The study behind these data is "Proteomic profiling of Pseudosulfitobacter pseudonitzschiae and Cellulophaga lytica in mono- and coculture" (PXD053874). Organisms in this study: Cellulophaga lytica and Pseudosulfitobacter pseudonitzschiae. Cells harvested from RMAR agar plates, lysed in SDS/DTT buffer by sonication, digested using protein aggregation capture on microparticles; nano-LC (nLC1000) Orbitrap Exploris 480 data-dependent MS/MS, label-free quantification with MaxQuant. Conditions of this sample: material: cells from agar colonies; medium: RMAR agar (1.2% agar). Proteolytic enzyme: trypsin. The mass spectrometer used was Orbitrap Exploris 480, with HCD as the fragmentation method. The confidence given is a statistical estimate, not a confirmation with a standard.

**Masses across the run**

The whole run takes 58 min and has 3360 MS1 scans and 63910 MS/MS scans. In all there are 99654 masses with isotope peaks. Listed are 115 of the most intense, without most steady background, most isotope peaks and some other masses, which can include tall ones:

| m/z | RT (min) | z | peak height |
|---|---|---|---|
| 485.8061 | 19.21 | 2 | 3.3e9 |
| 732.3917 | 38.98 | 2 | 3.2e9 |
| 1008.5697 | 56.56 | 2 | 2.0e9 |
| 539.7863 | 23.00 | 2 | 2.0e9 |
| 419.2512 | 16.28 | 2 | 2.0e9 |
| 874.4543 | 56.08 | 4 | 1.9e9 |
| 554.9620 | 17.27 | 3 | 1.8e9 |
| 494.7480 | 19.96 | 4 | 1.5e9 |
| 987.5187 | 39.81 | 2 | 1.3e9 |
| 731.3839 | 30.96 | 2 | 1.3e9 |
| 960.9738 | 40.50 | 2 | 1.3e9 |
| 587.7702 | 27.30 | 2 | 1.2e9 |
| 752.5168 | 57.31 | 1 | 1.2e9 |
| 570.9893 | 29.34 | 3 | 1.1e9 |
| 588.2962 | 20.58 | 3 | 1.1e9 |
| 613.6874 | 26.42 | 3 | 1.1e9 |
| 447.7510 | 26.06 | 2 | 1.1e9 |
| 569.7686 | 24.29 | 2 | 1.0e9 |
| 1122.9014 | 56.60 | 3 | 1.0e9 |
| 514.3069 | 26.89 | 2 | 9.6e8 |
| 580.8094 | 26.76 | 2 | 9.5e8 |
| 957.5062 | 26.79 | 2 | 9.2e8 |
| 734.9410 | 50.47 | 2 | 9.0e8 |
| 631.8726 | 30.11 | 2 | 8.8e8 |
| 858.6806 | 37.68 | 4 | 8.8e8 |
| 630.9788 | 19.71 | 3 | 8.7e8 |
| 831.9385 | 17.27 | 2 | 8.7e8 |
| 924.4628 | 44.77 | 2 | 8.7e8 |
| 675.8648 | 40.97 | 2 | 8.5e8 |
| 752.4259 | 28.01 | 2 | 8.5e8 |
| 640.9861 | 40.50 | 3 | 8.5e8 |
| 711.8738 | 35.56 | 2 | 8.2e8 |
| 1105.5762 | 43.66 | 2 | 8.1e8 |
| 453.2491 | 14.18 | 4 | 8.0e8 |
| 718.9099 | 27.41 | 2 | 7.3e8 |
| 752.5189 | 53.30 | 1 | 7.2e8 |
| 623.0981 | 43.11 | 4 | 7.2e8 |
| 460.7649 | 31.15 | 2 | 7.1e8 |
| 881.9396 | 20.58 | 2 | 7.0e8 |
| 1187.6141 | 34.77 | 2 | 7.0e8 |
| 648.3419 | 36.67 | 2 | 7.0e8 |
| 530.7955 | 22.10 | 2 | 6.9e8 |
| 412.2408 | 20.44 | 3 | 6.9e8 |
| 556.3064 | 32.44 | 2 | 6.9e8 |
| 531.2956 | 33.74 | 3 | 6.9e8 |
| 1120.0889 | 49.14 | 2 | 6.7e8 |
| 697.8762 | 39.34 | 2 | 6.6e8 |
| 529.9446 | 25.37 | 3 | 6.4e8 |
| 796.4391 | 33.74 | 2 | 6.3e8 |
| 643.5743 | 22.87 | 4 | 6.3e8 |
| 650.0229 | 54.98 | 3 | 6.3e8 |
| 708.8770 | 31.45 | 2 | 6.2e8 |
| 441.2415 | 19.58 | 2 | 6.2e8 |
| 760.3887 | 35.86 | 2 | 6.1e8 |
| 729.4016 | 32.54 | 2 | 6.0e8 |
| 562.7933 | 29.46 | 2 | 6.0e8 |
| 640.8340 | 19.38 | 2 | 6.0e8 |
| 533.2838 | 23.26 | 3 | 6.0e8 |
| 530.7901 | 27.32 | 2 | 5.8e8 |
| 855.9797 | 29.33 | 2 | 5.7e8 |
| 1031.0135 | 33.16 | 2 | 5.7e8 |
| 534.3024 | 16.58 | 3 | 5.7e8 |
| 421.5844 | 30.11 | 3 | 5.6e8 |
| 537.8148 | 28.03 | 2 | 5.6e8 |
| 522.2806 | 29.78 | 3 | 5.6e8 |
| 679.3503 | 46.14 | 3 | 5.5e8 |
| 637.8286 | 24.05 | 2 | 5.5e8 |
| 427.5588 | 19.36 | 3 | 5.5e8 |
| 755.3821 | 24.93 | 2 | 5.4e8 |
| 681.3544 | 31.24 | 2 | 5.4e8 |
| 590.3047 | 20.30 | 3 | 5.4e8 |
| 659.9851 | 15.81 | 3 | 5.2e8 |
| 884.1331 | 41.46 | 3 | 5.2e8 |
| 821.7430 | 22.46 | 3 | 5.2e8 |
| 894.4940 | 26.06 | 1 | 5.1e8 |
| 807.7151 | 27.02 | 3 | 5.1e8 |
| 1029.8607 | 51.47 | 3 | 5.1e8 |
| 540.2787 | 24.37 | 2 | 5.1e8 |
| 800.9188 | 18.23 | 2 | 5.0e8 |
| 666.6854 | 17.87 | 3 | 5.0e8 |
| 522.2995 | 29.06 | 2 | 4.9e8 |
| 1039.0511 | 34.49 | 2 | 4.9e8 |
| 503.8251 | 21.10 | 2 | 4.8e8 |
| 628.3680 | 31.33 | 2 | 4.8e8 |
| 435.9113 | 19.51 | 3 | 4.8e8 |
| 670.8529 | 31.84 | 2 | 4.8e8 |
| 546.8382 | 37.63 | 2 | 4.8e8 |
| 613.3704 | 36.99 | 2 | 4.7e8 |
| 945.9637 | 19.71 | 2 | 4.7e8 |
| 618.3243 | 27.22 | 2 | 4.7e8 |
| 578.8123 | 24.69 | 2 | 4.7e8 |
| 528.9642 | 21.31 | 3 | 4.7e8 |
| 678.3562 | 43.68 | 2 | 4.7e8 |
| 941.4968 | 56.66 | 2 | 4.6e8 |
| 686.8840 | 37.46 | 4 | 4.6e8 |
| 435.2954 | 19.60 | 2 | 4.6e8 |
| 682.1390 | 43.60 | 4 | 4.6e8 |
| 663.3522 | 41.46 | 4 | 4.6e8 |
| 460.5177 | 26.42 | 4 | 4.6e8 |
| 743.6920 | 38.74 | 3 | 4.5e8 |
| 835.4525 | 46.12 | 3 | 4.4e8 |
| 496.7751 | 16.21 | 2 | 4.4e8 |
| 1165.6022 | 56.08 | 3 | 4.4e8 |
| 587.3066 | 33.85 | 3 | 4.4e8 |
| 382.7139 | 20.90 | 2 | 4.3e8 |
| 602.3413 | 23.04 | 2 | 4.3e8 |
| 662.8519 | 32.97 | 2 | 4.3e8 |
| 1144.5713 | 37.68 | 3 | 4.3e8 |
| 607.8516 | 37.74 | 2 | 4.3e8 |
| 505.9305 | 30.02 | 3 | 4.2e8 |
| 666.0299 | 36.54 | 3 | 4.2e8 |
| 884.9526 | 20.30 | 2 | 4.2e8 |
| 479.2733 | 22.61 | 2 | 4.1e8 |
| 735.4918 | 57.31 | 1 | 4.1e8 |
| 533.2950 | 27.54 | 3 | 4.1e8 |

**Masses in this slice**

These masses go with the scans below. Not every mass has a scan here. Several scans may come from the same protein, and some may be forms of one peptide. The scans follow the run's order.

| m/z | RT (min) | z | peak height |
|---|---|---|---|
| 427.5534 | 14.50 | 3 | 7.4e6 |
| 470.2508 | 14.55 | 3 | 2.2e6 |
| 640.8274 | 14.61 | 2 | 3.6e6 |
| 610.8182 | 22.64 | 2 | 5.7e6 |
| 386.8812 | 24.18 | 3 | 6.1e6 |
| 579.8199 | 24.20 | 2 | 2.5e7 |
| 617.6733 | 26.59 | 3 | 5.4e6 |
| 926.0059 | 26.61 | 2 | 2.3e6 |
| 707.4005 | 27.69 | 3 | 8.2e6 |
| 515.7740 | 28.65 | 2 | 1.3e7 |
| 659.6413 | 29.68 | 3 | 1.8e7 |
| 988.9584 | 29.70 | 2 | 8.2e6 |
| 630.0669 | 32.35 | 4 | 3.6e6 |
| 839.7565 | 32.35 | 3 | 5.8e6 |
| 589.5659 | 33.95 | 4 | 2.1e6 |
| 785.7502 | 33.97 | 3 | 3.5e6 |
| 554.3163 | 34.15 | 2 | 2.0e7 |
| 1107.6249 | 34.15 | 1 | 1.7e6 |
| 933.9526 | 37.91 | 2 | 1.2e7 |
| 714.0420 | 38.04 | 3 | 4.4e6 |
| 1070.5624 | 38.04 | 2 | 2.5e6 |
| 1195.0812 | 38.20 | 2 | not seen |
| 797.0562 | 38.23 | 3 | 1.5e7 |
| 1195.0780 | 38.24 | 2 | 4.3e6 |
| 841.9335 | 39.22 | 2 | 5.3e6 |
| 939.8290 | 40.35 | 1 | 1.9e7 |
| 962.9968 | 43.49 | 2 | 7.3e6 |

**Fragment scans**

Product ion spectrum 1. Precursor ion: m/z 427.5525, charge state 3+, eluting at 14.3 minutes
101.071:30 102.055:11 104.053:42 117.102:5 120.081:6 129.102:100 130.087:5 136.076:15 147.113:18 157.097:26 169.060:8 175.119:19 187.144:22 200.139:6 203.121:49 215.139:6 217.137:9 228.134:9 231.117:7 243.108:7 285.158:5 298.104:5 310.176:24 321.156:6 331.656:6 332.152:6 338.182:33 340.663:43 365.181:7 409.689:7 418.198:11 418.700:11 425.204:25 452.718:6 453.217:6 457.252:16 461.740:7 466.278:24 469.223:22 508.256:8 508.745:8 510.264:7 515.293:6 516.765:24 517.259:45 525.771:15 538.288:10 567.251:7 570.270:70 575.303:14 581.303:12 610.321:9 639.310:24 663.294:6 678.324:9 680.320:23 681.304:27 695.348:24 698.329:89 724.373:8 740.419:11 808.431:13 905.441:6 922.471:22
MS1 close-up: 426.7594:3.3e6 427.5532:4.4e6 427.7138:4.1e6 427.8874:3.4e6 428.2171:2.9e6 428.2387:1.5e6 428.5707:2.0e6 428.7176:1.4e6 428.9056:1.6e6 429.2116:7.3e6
Marked peaks: 101.071 -> imm(Q), 104.053 -> imm(M), 129.102 -> y1-H2O, 130.087 -> y1-NH3, 136.076 -> imm(Y), 147.113 -> y1, 203.121 -> a2, 231.117 -> b2, 461.740 -> y7^2+, 466.278 -> y3, 516.765 -> y8-H2O^2+, 517.259 -> y8-NH3^2+, 525.771 -> y8^2+, 575.303 -> y9^2+, 581.303 -> y4, 678.324 -> y5-NH3, 695.348 -> y5, 808.431 -> y6, 905.441 -> y7-NH3, 922.471 -> y7
Peptide call: MVQNLNDYRK, 0.99
From: precorrin-2 dehydrogenase (Celly_1974, F0RD95)
Probable co-eluting peptide: GVQTMYR (2+, m/z 427.71): 157.097 -> b2, 175.119 -> y1, 285.158 -> b3, 338.182 -> y2, 469.223 -> y3, 570.270 -> y4, 698.329 -> y5

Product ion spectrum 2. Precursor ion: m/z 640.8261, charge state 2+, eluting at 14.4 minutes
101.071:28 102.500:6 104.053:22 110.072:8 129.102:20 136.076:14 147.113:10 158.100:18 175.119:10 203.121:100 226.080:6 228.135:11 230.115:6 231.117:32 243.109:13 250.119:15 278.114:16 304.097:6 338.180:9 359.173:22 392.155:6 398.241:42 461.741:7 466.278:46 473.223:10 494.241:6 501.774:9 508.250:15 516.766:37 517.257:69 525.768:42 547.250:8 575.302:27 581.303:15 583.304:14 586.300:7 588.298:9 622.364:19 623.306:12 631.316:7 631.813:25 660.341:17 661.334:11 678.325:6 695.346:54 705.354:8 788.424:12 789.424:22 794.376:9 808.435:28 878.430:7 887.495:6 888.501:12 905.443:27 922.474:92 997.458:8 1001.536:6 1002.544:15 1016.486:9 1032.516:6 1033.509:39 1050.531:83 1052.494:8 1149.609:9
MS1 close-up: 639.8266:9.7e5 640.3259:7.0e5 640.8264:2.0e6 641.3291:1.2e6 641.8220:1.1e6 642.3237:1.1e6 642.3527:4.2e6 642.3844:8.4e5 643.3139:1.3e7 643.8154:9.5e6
The same neutral mass as scan 1, in a different charge state and at about the same time. Recurring here: scan 1's y3, y4, y5, y6, y7, y7^2+, y8^2+ and y9^2+.
Marked peaks: 101.071 -> imm(Q), 104.053 -> imm(M), 129.102 -> y1-H2O, 136.076 -> imm(Y), 147.113 -> y1, 203.121 -> a2, 228.135 -> int(VQ), 231.117 -> b2, 243.109 -> int(QN), 359.173 -> b3, 461.741 -> y7^2+, 466.278 -> y3, 473.223 -> b4, 516.766 -> y8-H2O^2+, 517.257 -> y8-NH3^2+, 525.768 -> y8^2+, 575.302 -> y9^2+, 581.303 -> y4, 586.300 -> b5, 631.813 -> prec-H2O^2+, 678.325 -> y5-NH3, 695.346 -> y5, 808.435 -> y6, 905.443 -> y7-NH3, 922.474 -> y7, 1032.516 -> y8-H2O, 1033.509 -> y8-NH3, 1050.531 -> y8, 1149.609 -> y9
Peptide call: MVQNLNDYRK, 0.99
From: precorrin-2 dehydrogenase (Celly_1974, F0RD95)

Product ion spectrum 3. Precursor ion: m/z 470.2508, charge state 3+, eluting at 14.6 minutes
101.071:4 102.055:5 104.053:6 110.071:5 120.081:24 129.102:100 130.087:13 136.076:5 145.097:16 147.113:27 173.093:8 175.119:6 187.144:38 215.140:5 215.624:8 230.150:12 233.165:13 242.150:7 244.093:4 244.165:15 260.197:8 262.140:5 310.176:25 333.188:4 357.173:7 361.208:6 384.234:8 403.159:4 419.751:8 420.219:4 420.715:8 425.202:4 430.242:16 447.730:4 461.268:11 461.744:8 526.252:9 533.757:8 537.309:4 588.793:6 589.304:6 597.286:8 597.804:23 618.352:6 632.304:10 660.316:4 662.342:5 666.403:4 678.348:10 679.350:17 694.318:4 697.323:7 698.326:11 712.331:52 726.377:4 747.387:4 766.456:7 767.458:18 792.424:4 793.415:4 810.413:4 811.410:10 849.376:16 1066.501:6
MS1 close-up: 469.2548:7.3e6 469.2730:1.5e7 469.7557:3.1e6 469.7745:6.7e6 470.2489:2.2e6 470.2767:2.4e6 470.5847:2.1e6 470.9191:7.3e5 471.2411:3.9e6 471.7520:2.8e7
Marked peaks: 102.055 -> imm(E), 120.081 -> imm(F), 129.102 -> y1-H2O, 130.087 -> y1-NH3, 147.113 -> y1, 187.144 -> a2, 215.140 -> b2, 262.140 -> y2, 361.208 -> y3, 447.730 -> y7^2+, 533.757 -> y9^2+, 588.793 -> y10-H2O^2+, 597.804 -> y10^2+, 618.352 -> y5, 747.387 -> y6, 1066.501 -> y9
Peptide call: TIKGDFEEKVDK, 0.99
From: precorrin-2 dehydrogenase (Celly_1974, F0RD95)

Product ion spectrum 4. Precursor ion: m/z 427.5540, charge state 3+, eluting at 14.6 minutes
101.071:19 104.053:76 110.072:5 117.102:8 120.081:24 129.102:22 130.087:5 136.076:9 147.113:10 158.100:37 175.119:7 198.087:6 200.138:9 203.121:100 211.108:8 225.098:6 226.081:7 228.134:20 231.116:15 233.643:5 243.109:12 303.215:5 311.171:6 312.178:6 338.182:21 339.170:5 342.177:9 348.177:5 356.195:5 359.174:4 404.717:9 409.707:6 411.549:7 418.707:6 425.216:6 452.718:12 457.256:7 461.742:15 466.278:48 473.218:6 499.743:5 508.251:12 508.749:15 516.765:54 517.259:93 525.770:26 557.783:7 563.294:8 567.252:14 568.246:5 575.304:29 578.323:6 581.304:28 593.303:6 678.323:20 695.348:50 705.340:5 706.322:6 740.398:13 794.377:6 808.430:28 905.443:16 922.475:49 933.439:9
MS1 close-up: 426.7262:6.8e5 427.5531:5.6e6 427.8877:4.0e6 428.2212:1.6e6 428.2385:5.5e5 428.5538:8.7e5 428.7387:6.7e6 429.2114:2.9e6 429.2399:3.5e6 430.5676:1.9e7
Same neutral mass as scan 2, at another charge and at about the same time. The peaks in common include that scan's y3, y4, y5, y6, y7, y7^2+, y8^2+ and y9^2+.
Marked peaks: 101.071 -> imm(Q), 104.053 -> imm(M), 129.102 -> y1-H2O, 130.087 -> y1-NH3, 136.076 -> imm(Y), 147.113 -> y1, 200.138 -> int(VQ-CO), 203.121 -> a2, 228.134 -> int(VQ), 231.116 -> b2, 233.643 -> y3^2+, 243.109 -> int(QN), 303.215 -> y2, 339.170 -> y5-H2O^2+, 342.177 -> int(VQN), 348.177 -> y5^2+, 356.195 -> int(QNL), 359.174 -> b3, 404.717 -> y6^2+, 461.742 -> y7^2+, 466.278 -> y3, 473.218 -> b4, 516.765 -> y8-H2O^2+, 517.259 -> y8-NH3^2+, 525.770 -> y8^2+, 563.294 -> y4-H2O, 575.304 -> y9^2+, 581.304 -> y4, 678.323 -> y5-NH3, 695.348 -> y5, 808.430 -> y6, 905.443 -> y7-NH3, 922.475 -> y7
Peptide call: MVQNLNDYRK, 0.99
From: precorrin-2 dehydrogenase (Celly_1974, F0RD95)

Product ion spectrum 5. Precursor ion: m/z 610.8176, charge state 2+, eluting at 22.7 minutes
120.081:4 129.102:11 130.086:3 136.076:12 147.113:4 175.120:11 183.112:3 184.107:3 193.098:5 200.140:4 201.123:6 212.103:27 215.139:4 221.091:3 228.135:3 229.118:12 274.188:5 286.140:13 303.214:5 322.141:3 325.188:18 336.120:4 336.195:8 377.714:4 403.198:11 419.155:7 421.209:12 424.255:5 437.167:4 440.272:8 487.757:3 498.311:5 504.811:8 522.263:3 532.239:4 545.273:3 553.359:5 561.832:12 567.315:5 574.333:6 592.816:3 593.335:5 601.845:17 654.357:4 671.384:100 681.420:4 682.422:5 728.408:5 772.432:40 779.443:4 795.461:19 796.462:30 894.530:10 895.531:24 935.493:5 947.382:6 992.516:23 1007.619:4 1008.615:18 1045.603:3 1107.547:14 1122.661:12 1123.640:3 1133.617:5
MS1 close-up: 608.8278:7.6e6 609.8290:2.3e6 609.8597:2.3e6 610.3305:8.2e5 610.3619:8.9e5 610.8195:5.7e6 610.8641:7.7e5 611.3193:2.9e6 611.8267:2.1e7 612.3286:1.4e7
Marked peaks: 136.076 -> imm(Y), 175.120 -> y1, 193.098 -> int(GY-CO), 200.140 -> int(NL-CO), 201.123 -> a2, 221.091 -> int(GY), 228.135 -> int(NL), 229.118 -> b2, 286.140 -> b3, 322.141 -> int(GYT), 336.120 -> int(DGY), 336.195 -> y6^2+, 377.714 -> y7-H2O^2+, 437.167 -> int(DGYT), 487.757 -> y9-H2O^2+, 532.239 -> b5-H2O, 545.273 -> y10-H2O^2+, 574.333 -> y5, 654.357 -> y6-NH3, 671.384 -> y6, 772.432 -> y7, 935.493 -> y8, 992.516 -> y9, 1107.547 -> y10
Peptide call: LDGYTPTANLR, 0.99
From: Glutamine synthetase (Celly_2396, F0RH09)

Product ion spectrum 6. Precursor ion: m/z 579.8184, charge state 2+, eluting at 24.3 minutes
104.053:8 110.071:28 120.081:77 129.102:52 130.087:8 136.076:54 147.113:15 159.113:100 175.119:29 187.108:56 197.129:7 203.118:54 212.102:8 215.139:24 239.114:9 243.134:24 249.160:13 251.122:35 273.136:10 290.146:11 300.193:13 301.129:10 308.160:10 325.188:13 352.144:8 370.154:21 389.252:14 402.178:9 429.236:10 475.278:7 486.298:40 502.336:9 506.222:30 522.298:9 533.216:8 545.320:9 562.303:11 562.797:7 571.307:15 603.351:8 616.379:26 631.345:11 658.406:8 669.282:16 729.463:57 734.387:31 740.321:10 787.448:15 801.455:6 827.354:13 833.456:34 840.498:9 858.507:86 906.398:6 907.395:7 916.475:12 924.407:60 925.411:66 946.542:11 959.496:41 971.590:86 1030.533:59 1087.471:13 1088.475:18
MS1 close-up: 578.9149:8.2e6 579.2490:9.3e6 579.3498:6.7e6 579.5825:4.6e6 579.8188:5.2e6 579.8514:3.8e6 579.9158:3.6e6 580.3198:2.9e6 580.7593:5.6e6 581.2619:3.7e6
Marked peaks: 175.119 -> y1, 251.122 -> b5^2+, 545.320 -> y4, 571.307 -> prec-NH3^2+, 658.406 -> y5, 787.448 -> y6, 959.496 -> y8, 1030.533 -> y9
Peptide call: KAGDEIWIAR, 0.90
From: Glutamine synthetase (Celly_2396, F0RH09)
Probable co-eluting peptide: FMMTHYPSAYSEDR (3+, m/z 578.91): 290.146 -> y2, 506.222 -> y4, 669.282 -> y5, 740.321 -> y6, 827.354 -> y7, 924.407 -> y8, 1087.471 -> y9

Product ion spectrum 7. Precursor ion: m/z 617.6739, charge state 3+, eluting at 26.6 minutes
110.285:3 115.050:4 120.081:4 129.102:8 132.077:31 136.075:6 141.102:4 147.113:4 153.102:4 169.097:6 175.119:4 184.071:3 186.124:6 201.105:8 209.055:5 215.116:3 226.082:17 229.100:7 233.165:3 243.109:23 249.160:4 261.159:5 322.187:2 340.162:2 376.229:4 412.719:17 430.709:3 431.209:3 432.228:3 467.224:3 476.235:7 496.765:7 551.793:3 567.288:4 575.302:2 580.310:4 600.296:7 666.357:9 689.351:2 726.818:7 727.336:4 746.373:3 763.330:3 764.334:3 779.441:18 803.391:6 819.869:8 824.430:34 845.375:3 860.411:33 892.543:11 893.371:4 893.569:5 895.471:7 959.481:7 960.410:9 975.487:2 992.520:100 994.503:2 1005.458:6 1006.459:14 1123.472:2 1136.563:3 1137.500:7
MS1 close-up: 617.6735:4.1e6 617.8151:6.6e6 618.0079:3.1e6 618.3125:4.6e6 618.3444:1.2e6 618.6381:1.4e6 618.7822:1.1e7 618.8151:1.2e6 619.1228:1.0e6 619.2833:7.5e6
Marked peaks: 129.102 -> y1-H2O, 147.113 -> y1, 430.709 -> y9^2+, 476.235 -> y4, 567.288 -> b5, 575.302 -> y5, 666.357 -> b6, 689.351 -> y6, 746.373 -> y7, 779.441 -> b7, 803.391 -> y8, 860.411 -> y9, 959.481 -> y10
Peptide call: TSQLHVLIVGGGNVAEEK, 0.99
From: precorrin-2 dehydrogenase (Celly_1974, F0RD95)
Probable co-eluting peptide: NQPAPFIYER (2+, m/z 617.82): 175.119 -> y1, 243.109 -> b2, 340.162 -> b3, 467.224 -> y3, 580.310 -> y4, 824.430 -> y6, 895.471 -> y7, 992.520 -> y8

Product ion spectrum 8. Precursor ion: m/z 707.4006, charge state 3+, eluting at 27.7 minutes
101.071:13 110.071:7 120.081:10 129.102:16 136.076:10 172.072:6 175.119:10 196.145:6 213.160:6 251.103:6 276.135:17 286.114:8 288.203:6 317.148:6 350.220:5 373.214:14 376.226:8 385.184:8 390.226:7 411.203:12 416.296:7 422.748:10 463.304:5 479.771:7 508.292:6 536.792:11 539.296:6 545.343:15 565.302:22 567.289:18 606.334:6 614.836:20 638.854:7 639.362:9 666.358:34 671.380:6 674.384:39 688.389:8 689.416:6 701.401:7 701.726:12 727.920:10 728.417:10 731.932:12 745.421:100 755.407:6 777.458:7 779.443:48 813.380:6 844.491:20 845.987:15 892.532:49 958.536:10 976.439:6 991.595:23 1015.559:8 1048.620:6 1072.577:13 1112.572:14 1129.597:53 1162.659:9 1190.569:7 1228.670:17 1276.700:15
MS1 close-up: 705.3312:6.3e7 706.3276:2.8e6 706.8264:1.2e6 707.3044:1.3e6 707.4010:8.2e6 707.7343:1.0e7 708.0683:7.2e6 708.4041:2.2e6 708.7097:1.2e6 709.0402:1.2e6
Compared with scan 7, the neutral mass is about 269.18 Da heavier. Recurring here: scan 7's b5, b6 and b7. Moved by the same mass: that scan's y1 to 416.296 (y3 here), y4 to 745.421 (y6 here), y5 to 844.491 (y7 here), y6 to 958.536 (y8 here), y7 to 1015.559 (y9 here).
Marked peaks: 101.071 -> imm(Q), 110.071 -> imm(H), 172.072 -> int(GN), 175.119 -> y1, 213.160 -> int(VL), 286.114 -> int(GGGN), 288.203 -> y2, 317.148 -> b3, 350.220 -> int(LHV), 373.214 -> y6^2+, 390.226 -> b7^2+, 416.296 -> y3, 422.748 -> y7^2+, 463.304 -> int(LHVL), 479.771 -> y8^2+, 536.792 -> y10^2+, 539.296 -> a5, 545.343 -> y4, 565.302 -> y11^2+, 567.289 -> b5, 614.836 -> y12^2+, 638.854 -> b13^2+, 666.358 -> b6, 671.380 -> y13^2+, 674.384 -> y5, 688.389 -> b14^2+, 701.401 -> prec-H2O^3+, 701.726 -> prec-NH3^3+, 727.920 -> y14^2+, 728.417 -> y14^2+ M+1, 745.421 -> y6, 777.458 -> y15^2+, 779.443 -> b7, 844.491 -> y7, 845.987 -> y16^2+, 892.532 -> b8, 958.536 -> y8, 991.595 -> b9, 1015.559 -> y9, 1048.620 -> b10, 1072.577 -> y10, 1112.572 -> y11-NH3, 1129.597 -> y11, 1162.659 -> b12, 1228.670 -> y12, 1276.700 -> b13
Peptide call: TSQLHVLIVGGGNVAEEKLR, 0.99
From: precorrin-2 dehydrogenase (Celly_1974, F0RD95)

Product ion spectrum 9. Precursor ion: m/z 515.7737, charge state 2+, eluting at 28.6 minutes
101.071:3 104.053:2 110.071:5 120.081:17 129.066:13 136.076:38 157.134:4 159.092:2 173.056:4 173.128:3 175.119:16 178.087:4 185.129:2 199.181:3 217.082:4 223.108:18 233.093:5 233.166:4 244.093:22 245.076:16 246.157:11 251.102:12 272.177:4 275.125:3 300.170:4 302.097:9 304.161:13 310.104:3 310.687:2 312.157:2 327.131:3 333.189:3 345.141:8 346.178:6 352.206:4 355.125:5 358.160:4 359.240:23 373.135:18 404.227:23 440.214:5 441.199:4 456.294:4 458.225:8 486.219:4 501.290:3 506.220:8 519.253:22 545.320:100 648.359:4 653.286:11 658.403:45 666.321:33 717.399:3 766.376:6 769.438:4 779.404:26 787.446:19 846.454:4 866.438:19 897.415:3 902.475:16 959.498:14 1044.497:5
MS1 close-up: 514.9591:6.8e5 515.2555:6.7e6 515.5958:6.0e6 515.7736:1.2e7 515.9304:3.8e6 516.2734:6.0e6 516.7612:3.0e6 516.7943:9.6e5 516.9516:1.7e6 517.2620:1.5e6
Compared with scan 6, this peptide measures about 128.09 Da lighter. The peaks in common include scan 6's y1, y4, y5, y6 and y8.
Marked peaks: 101.071 -> a2, 129.066 -> b2, 157.134 -> int(IA-CO), 159.092 -> imm(W), 173.056 -> int(GD), 175.119 -> y1, 185.129 -> int(IA), 217.082 -> int(DE-CO), 244.093 -> b3, 245.076 -> int(DE), 246.157 -> y2, 272.177 -> int(IW-CO), 300.170 -> int(IW), 302.097 -> int(GDE), 345.141 -> a4, 355.125 -> b4-H2O, 358.160 -> int(DEI), 359.240 -> y3, 373.135 -> b4, 458.225 -> a5, 486.219 -> b5, 545.320 -> y4, 658.403 -> y5, 769.438 -> y6-H2O, 787.446 -> y6, 902.475 -> y7, 959.498 -> y8
Peptide call: AGDEIWIAR, 0.90
From: Glutamine synthetase (Celly_2396, F0RH09)

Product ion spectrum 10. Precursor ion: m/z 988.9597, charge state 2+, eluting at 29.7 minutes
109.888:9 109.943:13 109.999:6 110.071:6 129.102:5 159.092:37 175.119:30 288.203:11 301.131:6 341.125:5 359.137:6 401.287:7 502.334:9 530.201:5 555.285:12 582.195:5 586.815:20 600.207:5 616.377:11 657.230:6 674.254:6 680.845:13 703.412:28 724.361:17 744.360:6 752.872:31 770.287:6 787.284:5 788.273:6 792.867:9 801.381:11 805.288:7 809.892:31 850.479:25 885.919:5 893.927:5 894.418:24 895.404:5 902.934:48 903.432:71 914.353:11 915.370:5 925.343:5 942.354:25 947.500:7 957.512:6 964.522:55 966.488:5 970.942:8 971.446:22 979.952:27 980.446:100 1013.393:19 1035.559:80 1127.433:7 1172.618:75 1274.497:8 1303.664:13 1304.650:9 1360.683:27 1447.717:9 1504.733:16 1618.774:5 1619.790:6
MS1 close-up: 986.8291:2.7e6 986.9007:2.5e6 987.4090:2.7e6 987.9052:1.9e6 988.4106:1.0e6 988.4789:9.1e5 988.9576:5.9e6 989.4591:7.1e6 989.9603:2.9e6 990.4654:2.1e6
Marked peaks: 110.071 -> imm(H), 159.092 -> imm(W), 175.119 -> y1, 288.203 -> y2, 301.131 -> int(WN), 341.125 -> b3-H2O, 359.137 -> b3, 401.287 -> y3, 502.334 -> y4, 530.201 -> b5, 586.815 -> y10^2+, 600.207 -> b6-NH3, 616.377 -> y5, 657.230 -> b7-NH3, 674.254 -> b7, 680.845 -> y12^2+, 703.412 -> y6, 724.361 -> y13^2+, 744.360 -> y14-NH3^2+, 752.872 -> y14^2+, 787.284 -> b8-H2O, 788.273 -> b8-NH3, 801.381 -> y15-NH3^2+, 805.288 -> b8, 809.892 -> y15^2+, 850.479 -> y7, 893.927 -> y16-H2O^2+, 894.418 -> y16-NH3^2+, 902.934 -> y16^2+, 903.432 -> y16^2+ M+1, 914.353 -> a9, 942.354 -> b9, 947.500 -> y8-NH3, 964.522 -> y8, 979.952 -> prec-H2O^2+, 980.446 -> prec-NH3^2+, 1013.393 -> b10, 1035.559 -> y9, 1127.433 -> b11, 1172.618 -> y10, 1274.497 -> b12, 1303.664 -> y11, 1360.683 -> y12, 1447.717 -> y13, 1504.733 -> y14, 1618.774 -> y15, 1619.790 -> y15 M+1
Peptide call: GDWNGSGMHANFSNTILR, 0.99
From: Glutamine synthetase (Celly_2396, F0RH09)

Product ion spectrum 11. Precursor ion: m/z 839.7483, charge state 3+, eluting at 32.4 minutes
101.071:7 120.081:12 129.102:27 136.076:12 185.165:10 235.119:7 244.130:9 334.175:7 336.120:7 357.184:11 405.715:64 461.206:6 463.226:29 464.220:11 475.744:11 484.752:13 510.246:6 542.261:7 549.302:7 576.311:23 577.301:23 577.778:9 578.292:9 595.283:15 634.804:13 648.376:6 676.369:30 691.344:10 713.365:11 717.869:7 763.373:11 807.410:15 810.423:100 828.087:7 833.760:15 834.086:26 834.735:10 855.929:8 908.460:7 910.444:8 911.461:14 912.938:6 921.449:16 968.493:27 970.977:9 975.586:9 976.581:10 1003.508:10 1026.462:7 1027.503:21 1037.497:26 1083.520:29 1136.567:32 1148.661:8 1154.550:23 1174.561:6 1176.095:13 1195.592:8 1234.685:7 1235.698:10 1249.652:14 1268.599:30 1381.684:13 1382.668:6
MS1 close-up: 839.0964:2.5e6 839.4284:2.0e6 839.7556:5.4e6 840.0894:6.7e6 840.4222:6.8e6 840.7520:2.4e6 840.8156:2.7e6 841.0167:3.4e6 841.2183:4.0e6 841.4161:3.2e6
Marked peaks: 136.076 -> imm(Y), 235.119 -> int(PH), 244.130 -> b2, 334.175 -> int(GYL), 336.120 -> int(DGY), 357.184 -> y6^2+, 405.715 -> y7^2+, 461.206 -> int(VMTE), 463.226 -> y4, 464.220 -> b4, 475.744 -> y9-H2O^2+, 484.752 -> y9^2+, 510.246 -> b9-H2O^2+, 542.261 -> y10^2+, 549.302 -> a5, 576.311 -> y5, 577.301 -> b5, 577.778 -> y11^2+, 634.804 -> y12^2+, 648.376 -> a6, 676.369 -> b6, 691.344 -> y13^2+, 713.365 -> y6, 717.869 -> b13^2+, 807.410 -> b7, 810.423 -> y7, 833.760 -> prec-H2O^3+, 834.086 -> prec-NH3^3+, 855.929 -> y16^2+, 908.460 -> b8, 911.461 -> y8, 912.938 -> y17-NH3^2+, 921.449 -> y17^2+, 968.493 -> y9, 970.977 -> y18^2+, 1037.497 -> b9, 1083.520 -> y10, 1136.567 -> b10, 1154.550 -> y11, 1249.652 -> b11, 1268.599 -> y12, 1381.684 -> y13
Peptide call: KDGYLVMTEVLNADGTPHLSNSR, 0.90
From: Glutamine synthetase (Celly_2396, F0RH09)

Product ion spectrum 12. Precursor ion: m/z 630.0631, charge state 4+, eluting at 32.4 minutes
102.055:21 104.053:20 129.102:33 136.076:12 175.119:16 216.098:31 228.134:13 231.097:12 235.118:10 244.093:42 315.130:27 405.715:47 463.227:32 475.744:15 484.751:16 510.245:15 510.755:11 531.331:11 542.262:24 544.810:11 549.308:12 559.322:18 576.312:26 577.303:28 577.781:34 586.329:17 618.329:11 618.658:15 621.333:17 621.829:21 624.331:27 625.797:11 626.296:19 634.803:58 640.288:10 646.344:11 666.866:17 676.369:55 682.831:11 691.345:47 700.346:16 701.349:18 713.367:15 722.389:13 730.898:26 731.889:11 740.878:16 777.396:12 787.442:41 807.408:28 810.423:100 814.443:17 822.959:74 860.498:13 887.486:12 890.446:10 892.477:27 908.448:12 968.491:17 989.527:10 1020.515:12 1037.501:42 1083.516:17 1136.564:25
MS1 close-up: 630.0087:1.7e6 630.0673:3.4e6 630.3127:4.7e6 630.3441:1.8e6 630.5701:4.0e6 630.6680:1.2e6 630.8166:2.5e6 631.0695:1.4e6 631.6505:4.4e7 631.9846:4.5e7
Same neutral mass as scan 11, at another charge and at about the same time. Shared peaks include that scan's y7^2+, y9, y9^2+, y10, y10^2+, y11^2+, y12^2+ and y13^2+.
Marked peaks: 102.055 -> imm(E), 104.053 -> imm(M), 136.076 -> imm(Y), 175.119 -> y1, 228.134 -> int(LN), 231.097 -> int(TE), 235.118 -> int(PH), 244.093 -> int(ADG), 405.715 -> y7^2+, 463.227 -> y4, 475.744 -> y9-H2O^2+, 484.751 -> y9^2+, 510.245 -> b9-H2O^2+, 542.262 -> y10^2+, 549.308 -> a5, 576.312 -> y5, 577.303 -> b5, 577.781 -> y11^2+, 626.296 -> y12-NH3^2+, 634.803 -> y12^2+, 676.369 -> b6, 682.831 -> y13-NH3^2+, 691.345 -> y13^2+, 713.367 -> y6, 740.878 -> y14^2+, 807.408 -> b7, 810.423 -> y7, 890.446 -> b8-H2O, 908.448 -> b8, 968.491 -> y9, 1037.501 -> b9, 1083.516 -> y10, 1136.564 -> b10
Peptide call: KDGYLVMTEVLNADGTPHLSNSR, 0.90
From: Glutamine synthetase (Celly_2396, F0RH09)

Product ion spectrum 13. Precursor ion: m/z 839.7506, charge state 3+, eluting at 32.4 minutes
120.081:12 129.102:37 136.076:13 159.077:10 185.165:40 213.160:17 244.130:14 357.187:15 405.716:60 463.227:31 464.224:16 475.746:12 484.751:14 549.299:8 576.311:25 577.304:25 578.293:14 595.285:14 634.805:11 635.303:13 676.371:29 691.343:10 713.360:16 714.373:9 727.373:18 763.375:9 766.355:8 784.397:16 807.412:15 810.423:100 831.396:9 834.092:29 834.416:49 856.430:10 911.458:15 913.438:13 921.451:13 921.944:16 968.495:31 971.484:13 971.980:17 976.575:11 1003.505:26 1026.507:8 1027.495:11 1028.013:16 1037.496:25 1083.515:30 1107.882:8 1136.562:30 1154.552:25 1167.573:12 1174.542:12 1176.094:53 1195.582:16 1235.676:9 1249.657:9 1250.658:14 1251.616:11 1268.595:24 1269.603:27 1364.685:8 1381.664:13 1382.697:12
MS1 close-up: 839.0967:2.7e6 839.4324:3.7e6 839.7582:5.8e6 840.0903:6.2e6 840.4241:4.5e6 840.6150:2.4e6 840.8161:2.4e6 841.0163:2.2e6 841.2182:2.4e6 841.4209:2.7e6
The same neutral mass as scan 12, at another charge and at about the same time. Recurring here: that scan's y6, y7, y7^2+, y9, y9^2+, y10, y12^2+ and y13^2+.
Marked peaks: 136.076 -> imm(Y), 159.077 -> int(GT), 185.165 -> int(LV-CO), 213.160 -> int(LV), 244.130 -> b2, 357.187 -> y6^2+, 405.716 -> y7^2+, 463.227 -> y4, 475.746 -> y9-H2O^2+, 484.751 -> y9^2+, 576.311 -> y5, 577.304 -> b5, 634.805 -> y12^2+, 635.303 -> y12^2+ M+1, 676.371 -> b6, 691.343 -> y13^2+, 713.360 -> y6, 807.412 -> b7, 810.423 -> y7, 834.092 -> prec-NH3^3+, 911.458 -> y8, 921.451 -> y17^2+, 968.495 -> y9, 971.484 -> b18^2+, 971.980 -> b18^2+ M+1, 1028.013 -> b19^2+, 1037.496 -> b9, 1083.515 -> y10, 1136.562 -> b10, 1154.552 -> y11, 1249.657 -> b11, 1268.595 -> y12, 1269.603 -> y12 M+1, 1381.664 -> y13
Peptide call: KDGYLVMTEVLNADGTPHLSNSR, 0.99
From: Glutamine synthetase (Celly_2396, F0RH09)

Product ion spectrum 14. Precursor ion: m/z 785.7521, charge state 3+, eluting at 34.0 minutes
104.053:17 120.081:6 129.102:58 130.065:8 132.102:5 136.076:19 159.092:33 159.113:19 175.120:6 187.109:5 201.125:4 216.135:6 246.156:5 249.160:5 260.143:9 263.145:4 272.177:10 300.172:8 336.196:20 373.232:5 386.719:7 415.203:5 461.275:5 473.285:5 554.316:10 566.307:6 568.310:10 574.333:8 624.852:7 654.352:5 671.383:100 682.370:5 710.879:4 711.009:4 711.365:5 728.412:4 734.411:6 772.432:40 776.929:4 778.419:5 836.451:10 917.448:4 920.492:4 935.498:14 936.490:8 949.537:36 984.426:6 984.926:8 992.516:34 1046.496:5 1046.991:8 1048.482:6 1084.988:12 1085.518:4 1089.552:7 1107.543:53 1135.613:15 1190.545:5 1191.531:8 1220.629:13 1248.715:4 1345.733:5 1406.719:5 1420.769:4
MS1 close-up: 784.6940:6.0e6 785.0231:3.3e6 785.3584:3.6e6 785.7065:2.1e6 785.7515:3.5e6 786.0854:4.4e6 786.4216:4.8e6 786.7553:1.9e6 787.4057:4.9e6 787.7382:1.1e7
Against scan 5, this peptide measures about 1134.61 Da heavier. The peaks in common include scan 5's y1, y5, y6, y6^2+, y7, y8, y9 and y10. Shifted by that mass: scan 5's b3 to 1420.769 (b12 here).
Marked peaks: 136.076 -> imm(Y), 159.092 -> imm(W), 175.120 -> y1, 216.135 -> b2, 272.177 -> int(IW-CO), 300.172 -> int(IW), 336.196 -> y6^2+, 386.719 -> y7^2+, 473.285 -> y4, 568.310 -> b9^2+, 574.333 -> y5, 624.852 -> b10^2+, 654.352 -> y6-NH3, 671.383 -> y6, 682.370 -> b11^2+, 710.879 -> b12^2+, 772.432 -> y7, 836.451 -> b7, 935.498 -> y8, 949.537 -> b8, 992.516 -> y9, 1107.543 -> y10, 1135.613 -> b9, 1220.629 -> y11, 1248.715 -> b10, 1345.733 -> b11-H2O, 1406.719 -> y12, 1420.769 -> b12
Peptide call: SKSKLEYIWLDGYTPTANLR, 0.99
From: Glutamine synthetase (Celly_2396, F0RH09)

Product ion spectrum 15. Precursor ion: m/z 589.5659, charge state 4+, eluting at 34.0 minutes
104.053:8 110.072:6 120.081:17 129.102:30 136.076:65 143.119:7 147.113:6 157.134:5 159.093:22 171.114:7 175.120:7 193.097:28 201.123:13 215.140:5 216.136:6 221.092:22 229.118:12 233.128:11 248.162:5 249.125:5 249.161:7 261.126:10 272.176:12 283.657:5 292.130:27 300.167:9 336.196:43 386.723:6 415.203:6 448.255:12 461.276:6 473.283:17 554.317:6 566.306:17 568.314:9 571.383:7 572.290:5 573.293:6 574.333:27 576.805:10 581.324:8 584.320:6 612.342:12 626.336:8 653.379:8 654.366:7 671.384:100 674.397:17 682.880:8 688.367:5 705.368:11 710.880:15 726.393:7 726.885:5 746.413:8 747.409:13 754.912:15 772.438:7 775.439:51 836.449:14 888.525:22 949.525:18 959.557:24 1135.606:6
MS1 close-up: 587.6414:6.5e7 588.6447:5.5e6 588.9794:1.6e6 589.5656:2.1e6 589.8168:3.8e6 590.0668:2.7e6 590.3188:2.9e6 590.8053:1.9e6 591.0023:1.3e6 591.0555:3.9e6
The same neutral mass as scan 14, in a different charge state and at about the same time. Shared peaks include that scan's b12^2+, y1, y4, y5, y6, y6^2+, y7 and y7^2+.
Marked peaks: 136.076 -> imm(Y), 159.093 -> imm(W), 175.120 -> y1, 193.097 -> int(GY-CO), 201.123 -> int(LD-CO), 216.136 -> b2, 221.092 -> int(GY), 229.118 -> int(LD), 336.196 -> y6^2+, 386.723 -> y7^2+, 473.283 -> y4, 568.314 -> b9^2+, 574.333 -> y5, 653.379 -> y6-H2O, 654.366 -> y6-NH3, 671.384 -> y6, 710.880 -> b12^2+, 772.438 -> y7, 836.449 -> b7, 949.525 -> b8, 1135.606 -> b9
Peptide call: SKSKLEYIWLDGYTPTANLR, 0.99
From: Glutamine synthetase (Celly_2396, F0RH09)

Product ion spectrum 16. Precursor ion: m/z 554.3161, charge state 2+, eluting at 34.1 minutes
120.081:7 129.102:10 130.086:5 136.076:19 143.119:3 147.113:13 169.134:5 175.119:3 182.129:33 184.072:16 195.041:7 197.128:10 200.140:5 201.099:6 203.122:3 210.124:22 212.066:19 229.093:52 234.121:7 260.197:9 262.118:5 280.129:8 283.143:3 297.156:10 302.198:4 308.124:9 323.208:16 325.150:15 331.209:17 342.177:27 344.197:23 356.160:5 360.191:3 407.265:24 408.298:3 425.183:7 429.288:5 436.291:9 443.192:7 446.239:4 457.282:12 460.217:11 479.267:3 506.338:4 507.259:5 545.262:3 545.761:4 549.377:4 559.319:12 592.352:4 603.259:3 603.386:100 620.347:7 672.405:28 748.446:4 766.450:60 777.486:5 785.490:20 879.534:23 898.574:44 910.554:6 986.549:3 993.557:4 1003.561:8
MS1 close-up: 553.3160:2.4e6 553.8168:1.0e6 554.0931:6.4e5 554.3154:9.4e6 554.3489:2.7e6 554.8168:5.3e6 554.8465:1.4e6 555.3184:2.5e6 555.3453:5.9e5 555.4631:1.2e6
Marked peaks: 120.081 -> imm(F), 129.102 -> y1-H2O, 130.086 -> y1-NH3, 136.076 -> imm(Y), 147.113 -> y1, 169.134 -> int(PV-CO), 197.128 -> int(PV), 201.099 -> a2, 212.066 -> b2-NH3, 229.093 -> b2, 260.197 -> y2, 302.198 -> y5^2+, 325.150 -> b3-NH3, 342.177 -> b3, 344.197 -> int(PVF), 360.191 -> int(YPV), 407.265 -> y3, 457.282 -> int(PVFL), 506.338 -> y4, 507.259 -> int(YPVF), 603.386 -> y5, 766.450 -> y6, 879.534 -> y7
Peptide call: NNLYPVFLK, 0.99
From: precorrin-2 dehydrogenase (Celly_1974, F0RD95)

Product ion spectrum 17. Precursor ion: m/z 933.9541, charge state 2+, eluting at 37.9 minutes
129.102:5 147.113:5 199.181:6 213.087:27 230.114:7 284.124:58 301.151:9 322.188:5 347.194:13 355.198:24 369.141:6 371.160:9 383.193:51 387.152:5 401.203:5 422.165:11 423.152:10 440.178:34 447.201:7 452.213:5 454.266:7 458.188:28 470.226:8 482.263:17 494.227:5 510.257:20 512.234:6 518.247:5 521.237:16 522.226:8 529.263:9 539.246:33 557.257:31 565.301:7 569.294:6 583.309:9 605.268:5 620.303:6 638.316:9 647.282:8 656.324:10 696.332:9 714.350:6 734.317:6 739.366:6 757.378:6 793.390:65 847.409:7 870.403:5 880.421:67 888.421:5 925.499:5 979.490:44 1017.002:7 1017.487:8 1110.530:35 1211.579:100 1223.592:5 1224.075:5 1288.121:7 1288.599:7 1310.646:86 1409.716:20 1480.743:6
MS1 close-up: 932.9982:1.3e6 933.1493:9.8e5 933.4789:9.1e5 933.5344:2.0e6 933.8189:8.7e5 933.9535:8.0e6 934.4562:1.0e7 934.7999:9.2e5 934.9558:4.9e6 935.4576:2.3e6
Marked peaks: 129.102 -> y1-H2O, 147.113 -> y1, 213.087 -> int(PD), 284.124 -> int(PDA), 347.194 -> y3, 369.141 -> b4-H2O, 383.193 -> int(PDAV), 387.152 -> b4, 440.178 -> b5-H2O, 447.201 -> int(PWY), 458.188 -> b5, 482.263 -> int(PDAVV), 510.257 -> y4, 529.263 -> a6, 539.246 -> b6-H2O, 557.257 -> b6, 583.309 -> int(PDAVVT), 638.316 -> b7-H2O, 647.282 -> int(PWYAE), 656.324 -> b7, 696.332 -> y5, 739.366 -> b8-H2O, 757.378 -> b8, 793.390 -> y6, 870.403 -> b9-H2O, 880.421 -> y7, 888.421 -> b9, 979.490 -> y8, 1110.530 -> y9, 1211.579 -> y10, 1310.646 -> y11, 1409.716 -> y12, 1480.743 -> y13
Peptide call: SSPDAVVTMVSPWYAEK, 0.99
From: precorrin-2 dehydrogenase (Celly_1974, F0RD95)

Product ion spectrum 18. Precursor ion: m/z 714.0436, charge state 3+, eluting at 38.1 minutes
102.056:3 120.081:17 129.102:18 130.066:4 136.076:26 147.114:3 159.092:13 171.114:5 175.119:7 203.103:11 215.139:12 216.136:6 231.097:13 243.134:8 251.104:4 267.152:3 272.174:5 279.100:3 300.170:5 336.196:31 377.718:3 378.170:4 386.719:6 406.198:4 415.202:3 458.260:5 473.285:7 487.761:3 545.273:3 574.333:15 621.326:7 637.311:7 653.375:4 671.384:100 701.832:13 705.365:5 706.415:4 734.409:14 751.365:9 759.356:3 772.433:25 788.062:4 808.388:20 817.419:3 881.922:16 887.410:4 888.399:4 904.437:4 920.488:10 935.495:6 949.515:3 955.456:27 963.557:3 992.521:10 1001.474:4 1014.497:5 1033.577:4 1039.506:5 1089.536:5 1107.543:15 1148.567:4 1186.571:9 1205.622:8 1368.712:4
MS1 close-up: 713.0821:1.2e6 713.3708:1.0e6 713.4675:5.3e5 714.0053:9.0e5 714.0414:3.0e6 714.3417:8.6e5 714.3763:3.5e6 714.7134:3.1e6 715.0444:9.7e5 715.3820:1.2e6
Compared with scan 14, this peptide measures about 215.13 Da lighter. Recurring here: that scan's y5, y6, y6^2+, y7, y7^2+, y8, y9 and y10. Shifted by that mass: scan 14's b7 to 621.326 (b5 here), b8 to 734.409 (b6 here), b9 to 920.488 (b7 here), b10 to 1033.577 (b8 here), b12 to 1205.622 (b10 here).
Marked peaks: 102.056 -> imm(E), 136.076 -> imm(Y), 159.092 -> imm(W), 175.119 -> y1, 215.139 -> int(LE-CO), 216.136 -> b2, 243.134 -> int(LE), 272.174 -> int(IW-CO), 300.170 -> int(IW), 336.196 -> y6^2+, 377.718 -> y7-H2O^2+, 386.719 -> y7^2+, 406.198 -> int(LEY), 458.260 -> b4, 473.285 -> y4, 487.761 -> y9-H2O^2+, 545.273 -> y10-H2O^2+, 574.333 -> y5, 621.326 -> b5, 653.375 -> y6-H2O, 671.384 -> y6, 706.415 -> a6, 734.409 -> b6, 772.433 -> y7, 920.488 -> b7, 935.495 -> y8, 992.521 -> y9, 1033.577 -> b8, 1089.536 -> y10-H2O, 1107.543 -> y10, 1205.622 -> b10
Peptide call: SKLEYIWLDGYTPTANLR, 0.99
From: Glutamine synthetase (Celly_2396, F0RH09)

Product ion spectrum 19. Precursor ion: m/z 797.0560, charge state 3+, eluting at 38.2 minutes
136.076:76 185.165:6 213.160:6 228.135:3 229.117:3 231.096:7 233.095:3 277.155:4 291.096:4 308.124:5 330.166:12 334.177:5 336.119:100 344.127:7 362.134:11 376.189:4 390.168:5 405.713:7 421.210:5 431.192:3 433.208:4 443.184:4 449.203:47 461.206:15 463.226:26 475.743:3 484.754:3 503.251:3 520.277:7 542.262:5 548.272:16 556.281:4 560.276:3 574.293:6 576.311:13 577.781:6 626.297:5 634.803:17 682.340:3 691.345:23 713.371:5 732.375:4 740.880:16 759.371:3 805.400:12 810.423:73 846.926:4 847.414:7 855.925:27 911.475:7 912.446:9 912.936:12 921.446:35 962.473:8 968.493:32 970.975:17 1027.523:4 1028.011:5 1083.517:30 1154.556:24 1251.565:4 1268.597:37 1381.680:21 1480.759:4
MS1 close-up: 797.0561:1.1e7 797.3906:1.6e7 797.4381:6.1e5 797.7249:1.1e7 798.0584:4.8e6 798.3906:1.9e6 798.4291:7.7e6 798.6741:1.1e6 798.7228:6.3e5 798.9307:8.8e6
Compared with scan 11, the neutral mass is about 128.08 Da lighter. Recurring here: scan 11's y11^2+, y12, y12^2+, y13, y13^2+, y16^2+, y17^2+ and y18^2+.
Marked peaks: 136.076 -> imm(Y), 185.165 -> int(LV-CO), 213.160 -> int(LV), 228.135 -> int(LN), 229.117 -> int(EV), 231.096 -> int(TE), 233.095 -> int(MT), 277.155 -> int(YL), 308.124 -> a3, 330.166 -> int(TEV), 334.177 -> int(GYL), 336.119 -> b3, 405.713 -> y7^2+, 421.210 -> a4, 431.192 -> b4-H2O, 449.203 -> b4, 461.206 -> int(VMTE), 463.226 -> y4, 475.743 -> y9-H2O^2+, 484.754 -> y9^2+, 520.277 -> a5, 542.262 -> y10^2+, 548.272 -> b5, 576.311 -> y5, 577.781 -> y11^2+, 634.803 -> y12^2+, 682.340 -> y13-H2O^2+, 691.345 -> y13^2+, 713.371 -> y6, 740.880 -> y14^2+, 805.400 -> y15^2+, 810.423 -> y7, 846.926 -> y16-H2O^2+, 847.414 -> y16-NH3^2+, 855.925 -> y16^2+, 911.475 -> y8, 912.446 -> y17-H2O^2+, 912.936 -> y17-NH3^2+, 921.446 -> y17^2+, 962.473 -> y18-NH3^2+, 968.493 -> y9, 970.975 -> y18^2+, 1027.523 -> y19^2+, 1083.517 -> y10, 1154.556 -> y11, 1251.565 -> y12-NH3, 1268.597 -> y12, 1381.680 -> y13, 1480.759 -> y14
Peptide call: DGYLVMTEVLNADGTPHLSNSR, 0.99
From: Glutamine synthetase (Celly_2396, F0RH09)

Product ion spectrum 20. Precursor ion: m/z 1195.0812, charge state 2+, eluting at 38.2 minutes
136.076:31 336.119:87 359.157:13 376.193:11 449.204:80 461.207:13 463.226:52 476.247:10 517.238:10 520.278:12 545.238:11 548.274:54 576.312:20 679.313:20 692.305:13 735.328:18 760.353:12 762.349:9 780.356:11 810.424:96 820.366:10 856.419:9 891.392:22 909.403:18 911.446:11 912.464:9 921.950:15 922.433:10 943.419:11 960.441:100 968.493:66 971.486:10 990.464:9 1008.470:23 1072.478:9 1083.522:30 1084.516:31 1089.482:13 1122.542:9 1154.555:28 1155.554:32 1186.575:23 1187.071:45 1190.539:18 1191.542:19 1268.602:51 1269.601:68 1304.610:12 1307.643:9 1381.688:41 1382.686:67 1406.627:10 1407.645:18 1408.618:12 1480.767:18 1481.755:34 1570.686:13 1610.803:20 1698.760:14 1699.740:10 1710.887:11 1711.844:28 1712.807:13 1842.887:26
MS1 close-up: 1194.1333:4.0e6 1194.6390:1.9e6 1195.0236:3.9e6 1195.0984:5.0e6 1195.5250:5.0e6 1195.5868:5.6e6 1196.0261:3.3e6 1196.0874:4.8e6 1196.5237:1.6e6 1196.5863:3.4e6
The same neutral mass as scan 19, at another charge and at about the same time. Shared peaks include that scan's y5, y7, y9, y10, y11, y12, y13 and y14.
Marked peaks: 136.076 -> imm(Y), 336.119 -> b3, 376.193 -> y3, 449.204 -> b4, 461.207 -> int(VMTE), 463.226 -> y4, 520.278 -> a5, 548.274 -> b5, 576.312 -> y5, 679.313 -> b6, 762.349 -> b7-H2O, 780.356 -> b7, 810.424 -> y7, 891.392 -> b8-H2O, 909.403 -> b8, 968.493 -> y9, 990.464 -> b9-H2O, 1008.470 -> b9, 1083.522 -> y10, 1084.516 -> y10 M+1, 1154.555 -> y11, 1155.554 -> y11 M+1, 1186.575 -> prec-NH3^2+, 1187.071 -> prec-NH3^2+ M+1, 1268.602 -> y12, 1269.601 -> y12 M+1, 1381.688 -> y13, 1382.686 -> y13 M+1, 1480.767 -> y14
Peptide call: DGYLVMTEVLNADGTPHLSNSR, 0.99
From: Glutamine synthetase (Celly_2396, F0RH09)

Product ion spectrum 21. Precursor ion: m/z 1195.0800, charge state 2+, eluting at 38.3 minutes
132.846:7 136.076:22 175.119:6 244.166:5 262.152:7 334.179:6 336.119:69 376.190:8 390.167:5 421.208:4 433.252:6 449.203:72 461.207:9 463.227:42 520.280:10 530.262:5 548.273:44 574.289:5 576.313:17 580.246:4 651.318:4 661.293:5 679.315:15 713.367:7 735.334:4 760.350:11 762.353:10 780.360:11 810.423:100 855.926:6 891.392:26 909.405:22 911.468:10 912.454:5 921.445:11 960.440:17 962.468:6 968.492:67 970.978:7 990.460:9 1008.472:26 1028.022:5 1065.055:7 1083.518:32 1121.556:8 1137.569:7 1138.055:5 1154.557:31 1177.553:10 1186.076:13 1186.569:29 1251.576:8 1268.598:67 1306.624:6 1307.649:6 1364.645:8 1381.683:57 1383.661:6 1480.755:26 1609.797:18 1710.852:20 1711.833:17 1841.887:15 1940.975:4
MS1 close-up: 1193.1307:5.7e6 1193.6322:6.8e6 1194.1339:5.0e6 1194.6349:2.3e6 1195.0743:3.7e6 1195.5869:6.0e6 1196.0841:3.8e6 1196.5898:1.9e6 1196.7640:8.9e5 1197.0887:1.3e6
Same neutral mass as scan 19, at another charge and at about the same time. Recurring here: that scan's y10, y11, y12, y13, y14, y16^2+, y17^2+ and y18^2+.
Marked peaks: 136.076 -> imm(Y), 175.119 -> y1, 262.152 -> y2, 334.179 -> int(GYL), 336.119 -> b3, 376.190 -> y3, 421.208 -> a4, 449.203 -> b4, 461.207 -> int(VMTE), 463.227 -> y4, 520.280 -> a5, 530.262 -> b5-H2O, 548.273 -> b5, 576.313 -> y5, 651.318 -> a6, 679.315 -> b6, 713.367 -> y6, 762.353 -> b7-H2O, 780.360 -> b7, 810.423 -> y7, 855.926 -> y16^2+, 891.392 -> b8-H2O, 909.405 -> b8, 911.468 -> y8, 921.445 -> y17^2+, 962.468 -> y18-NH3^2+, 968.492 -> y9, 970.978 -> y18^2+, 990.460 -> b9-H2O, 1008.472 -> b9, 1083.518 -> y10, 1121.556 -> b10, 1137.569 -> y21^2+, 1154.557 -> y11, 1186.076 -> prec-H2O^2+, 1186.569 -> prec-NH3^2+, 1251.576 -> y12-NH3, 1268.598 -> y12, 1306.624 -> b12, 1364.645 -> y13-NH3, 1381.683 -> y13, 1480.755 -> y14, 1609.797 -> y15, 1710.852 -> y16, 1841.887 -> y17
Peptide call: DGYLVMTEVLNADGTPHLSNSR, 0.99
From: Glutamine synthetase (Celly_2396, F0RH09)

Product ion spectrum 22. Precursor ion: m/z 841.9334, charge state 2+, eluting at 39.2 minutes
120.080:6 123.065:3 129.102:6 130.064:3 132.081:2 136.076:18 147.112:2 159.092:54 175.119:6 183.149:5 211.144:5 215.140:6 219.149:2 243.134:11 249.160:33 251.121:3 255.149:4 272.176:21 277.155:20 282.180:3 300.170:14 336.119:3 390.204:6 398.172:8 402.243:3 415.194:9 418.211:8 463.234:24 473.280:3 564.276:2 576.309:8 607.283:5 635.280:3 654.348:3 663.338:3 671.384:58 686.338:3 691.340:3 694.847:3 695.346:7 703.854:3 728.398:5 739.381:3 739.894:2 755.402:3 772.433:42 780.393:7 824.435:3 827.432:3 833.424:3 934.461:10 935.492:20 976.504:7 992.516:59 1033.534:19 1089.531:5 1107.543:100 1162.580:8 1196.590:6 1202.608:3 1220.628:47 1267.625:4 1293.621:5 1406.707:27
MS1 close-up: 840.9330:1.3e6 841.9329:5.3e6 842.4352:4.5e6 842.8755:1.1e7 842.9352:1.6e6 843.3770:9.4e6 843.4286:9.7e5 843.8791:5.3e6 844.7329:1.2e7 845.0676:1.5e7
Relative to scan 18, the neutral mass is about 457.26 Da lighter. Recurring here: scan 18's y1, y4, y6, y7, y8, y9 and y10. Moved by the same mass: that scan's b6 to 277.155 (b2 here), b7 to 463.234 (b3 here).
Marked peaks: 136.076 -> imm(Y), 159.092 -> imm(W), 175.119 -> y1, 249.160 -> a2, 272.176 -> int(IW-CO), 277.155 -> b2, 300.170 -> int(IW), 336.119 -> int(DGY), 402.243 -> y3, 415.194 -> int(WLD), 463.234 -> b3, 473.280 -> y4, 671.384 -> y6, 691.340 -> b5, 694.847 -> y12-H2O^2+, 695.346 -> y12-NH3^2+, 703.854 -> y12^2+, 755.402 -> y7-NH3, 772.433 -> y7, 833.424 -> prec-NH3^2+, 935.492 -> y8, 992.516 -> y9, 1089.531 -> y10-H2O, 1107.543 -> y10, 1202.608 -> y11-H2O, 1220.628 -> y11, 1406.707 -> y12
Peptide call: YIWLDGYTPTANLR, 0.99
From: Glutamine synthetase (Celly_2396, F0RH09)

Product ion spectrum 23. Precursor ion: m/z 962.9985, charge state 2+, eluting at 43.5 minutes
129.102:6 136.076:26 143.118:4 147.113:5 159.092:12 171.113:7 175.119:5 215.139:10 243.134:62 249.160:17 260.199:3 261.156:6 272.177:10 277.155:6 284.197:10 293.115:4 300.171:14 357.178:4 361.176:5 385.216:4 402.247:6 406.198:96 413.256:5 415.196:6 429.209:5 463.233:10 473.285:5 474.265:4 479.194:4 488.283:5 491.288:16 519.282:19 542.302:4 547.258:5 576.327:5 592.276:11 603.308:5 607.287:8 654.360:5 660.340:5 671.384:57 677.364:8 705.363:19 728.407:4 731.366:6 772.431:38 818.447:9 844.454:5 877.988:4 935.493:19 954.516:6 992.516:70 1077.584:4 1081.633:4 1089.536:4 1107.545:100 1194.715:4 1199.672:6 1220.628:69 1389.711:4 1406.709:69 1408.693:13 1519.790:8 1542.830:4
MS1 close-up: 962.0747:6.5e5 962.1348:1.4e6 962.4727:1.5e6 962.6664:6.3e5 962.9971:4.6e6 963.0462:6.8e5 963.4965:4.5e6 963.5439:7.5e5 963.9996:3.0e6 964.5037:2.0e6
Against scan 18, this peptide measures about 215.13 Da lighter. Shared peaks include that scan's y1, y4, y6, y7, y8, y9 and y10. Shifted by that mass: that scan's b4 to 243.134 (b2 here), b5 to 406.198 (b3 here), b6 to 519.282 (b4 here), b7 to 705.363 (b5 here), b8 to 818.447 (b6 here).
Marked peaks: 136.076 -> imm(Y), 159.092 -> imm(W), 175.119 -> y1, 215.139 -> a2, 243.134 -> b2, 249.160 -> int(YI-CO), 272.177 -> int(IW-CO), 277.155 -> int(YI), 293.115 -> int(EY), 300.171 -> int(IW), 385.216 -> y3-NH3, 402.247 -> y3, 406.198 -> b3, 413.256 -> int(IWL), 415.196 -> int(WLD), 463.233 -> int(YIW), 473.285 -> y4, 491.288 -> a4, 519.282 -> b4, 592.276 -> int(EYIW), 654.360 -> y6-NH3, 671.384 -> y6, 677.364 -> a5, 705.363 -> b5, 772.431 -> y7, 818.447 -> b6, 935.493 -> y8, 992.516 -> y9, 1089.536 -> y10-H2O, 1107.545 -> y10, 1220.628 -> y11, 1406.709 -> y12, 1519.790 -> y13
Peptide call: LEYIWLDGYTPTANLR, 0.99
From: Glutamine synthetase (Celly_2396, F0RH09)

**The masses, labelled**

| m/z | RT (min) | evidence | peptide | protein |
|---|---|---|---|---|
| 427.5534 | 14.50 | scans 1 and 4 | MVQNLNDYRK | precorrin-2 dehydrogenase (F0RD95) |
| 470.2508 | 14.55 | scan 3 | TIKGDFEEKVDK | precorrin-2 dehydrogenase (F0RD95) |
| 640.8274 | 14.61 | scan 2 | MVQNLNDYRK | precorrin-2 dehydrogenase (F0RD95) |
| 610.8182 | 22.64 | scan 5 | LDGYTPTANLR | Glutamine synthetase (F0RH09) |
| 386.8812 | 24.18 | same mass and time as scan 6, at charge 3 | KAGDEIWIAR | Glutamine synthetase (F0RH09) |
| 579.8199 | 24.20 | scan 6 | KAGDEIWIAR | Glutamine synthetase (F0RH09) |
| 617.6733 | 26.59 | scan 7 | TSQLHVLIVGGGNVAEEK | precorrin-2 dehydrogenase (F0RD95) |
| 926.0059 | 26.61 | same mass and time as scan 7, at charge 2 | TSQLHVLIVGGGNVAEEK | precorrin-2 dehydrogenase (F0RD95) |
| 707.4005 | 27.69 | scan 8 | TSQLHVLIVGGGNVAEEKLR | precorrin-2 dehydrogenase (F0RD95) |
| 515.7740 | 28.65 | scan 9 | AGDEIWIAR | Glutamine synthetase (F0RH09) |
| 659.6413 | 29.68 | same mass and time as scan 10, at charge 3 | GDWNGSGMHANFSNTILR | Glutamine synthetase (F0RH09) |
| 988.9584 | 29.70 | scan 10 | GDWNGSGMHANFSNTILR | Glutamine synthetase (F0RH09) |
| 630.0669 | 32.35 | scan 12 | KDGYLVMTEVLNADGTPHLSNSR | Glutamine synthetase (F0RH09) |
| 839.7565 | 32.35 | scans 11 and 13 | KDGYLVMTEVLNADGTPHLSNSR | Glutamine synthetase (F0RH09) |
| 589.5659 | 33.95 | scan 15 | SKSKLEYIWLDGYTPTANLR | Glutamine synthetase (F0RH09) |
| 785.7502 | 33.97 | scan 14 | SKSKLEYIWLDGYTPTANLR | Glutamine synthetase (F0RH09) |
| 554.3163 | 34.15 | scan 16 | NNLYPVFLK | precorrin-2 dehydrogenase (F0RD95) |
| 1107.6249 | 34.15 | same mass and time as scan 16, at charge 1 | NNLYPVFLK | precorrin-2 dehydrogenase (F0RD95) |
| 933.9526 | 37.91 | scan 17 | SSPDAVVTMVSPWYAEK | precorrin-2 dehydrogenase (F0RD95) |
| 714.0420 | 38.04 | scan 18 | SKLEYIWLDGYTPTANLR | Glutamine synthetase (F0RH09) |
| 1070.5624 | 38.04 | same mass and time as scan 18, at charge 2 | SKLEYIWLDGYTPTANLR | Glutamine synthetase (F0RH09) |
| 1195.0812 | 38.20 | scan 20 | DGYLVMTEVLNADGTPHLSNSR | Glutamine synthetase (F0RH09) |
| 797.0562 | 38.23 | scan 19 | DGYLVMTEVLNADGTPHLSNSR | Glutamine synthetase (F0RH09) |
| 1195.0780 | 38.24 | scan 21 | DGYLVMTEVLNADGTPHLSNSR | Glutamine synthetase (F0RH09) |
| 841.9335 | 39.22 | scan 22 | YIWLDGYTPTANLR | Glutamine synthetase (F0RH09) |
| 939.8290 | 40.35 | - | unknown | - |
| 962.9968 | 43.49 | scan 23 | LEYIWLDGYTPTANLR | Glutamine synthetase (F0RH09) |

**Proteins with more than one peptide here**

- Scans 1, 2, 3, 4, 7, 8, 16 and 17: 6 peptides of precorrin-2 dehydrogenase (Celly_1974, F0RD95). These scans cover residues 4-32, 37-53 and 159-180 of its 195 residues.
- Scans 5, 6, 9, 10, 11, 12, 13, 14, 15, 18, 19, 20, 21, 22 and 23: 10 peptides of Glutamine synthetase (Celly_2396, F0RH09). These scans cover residues 2-21, 71-93, 188-197 and 220-237 of its 336 residues.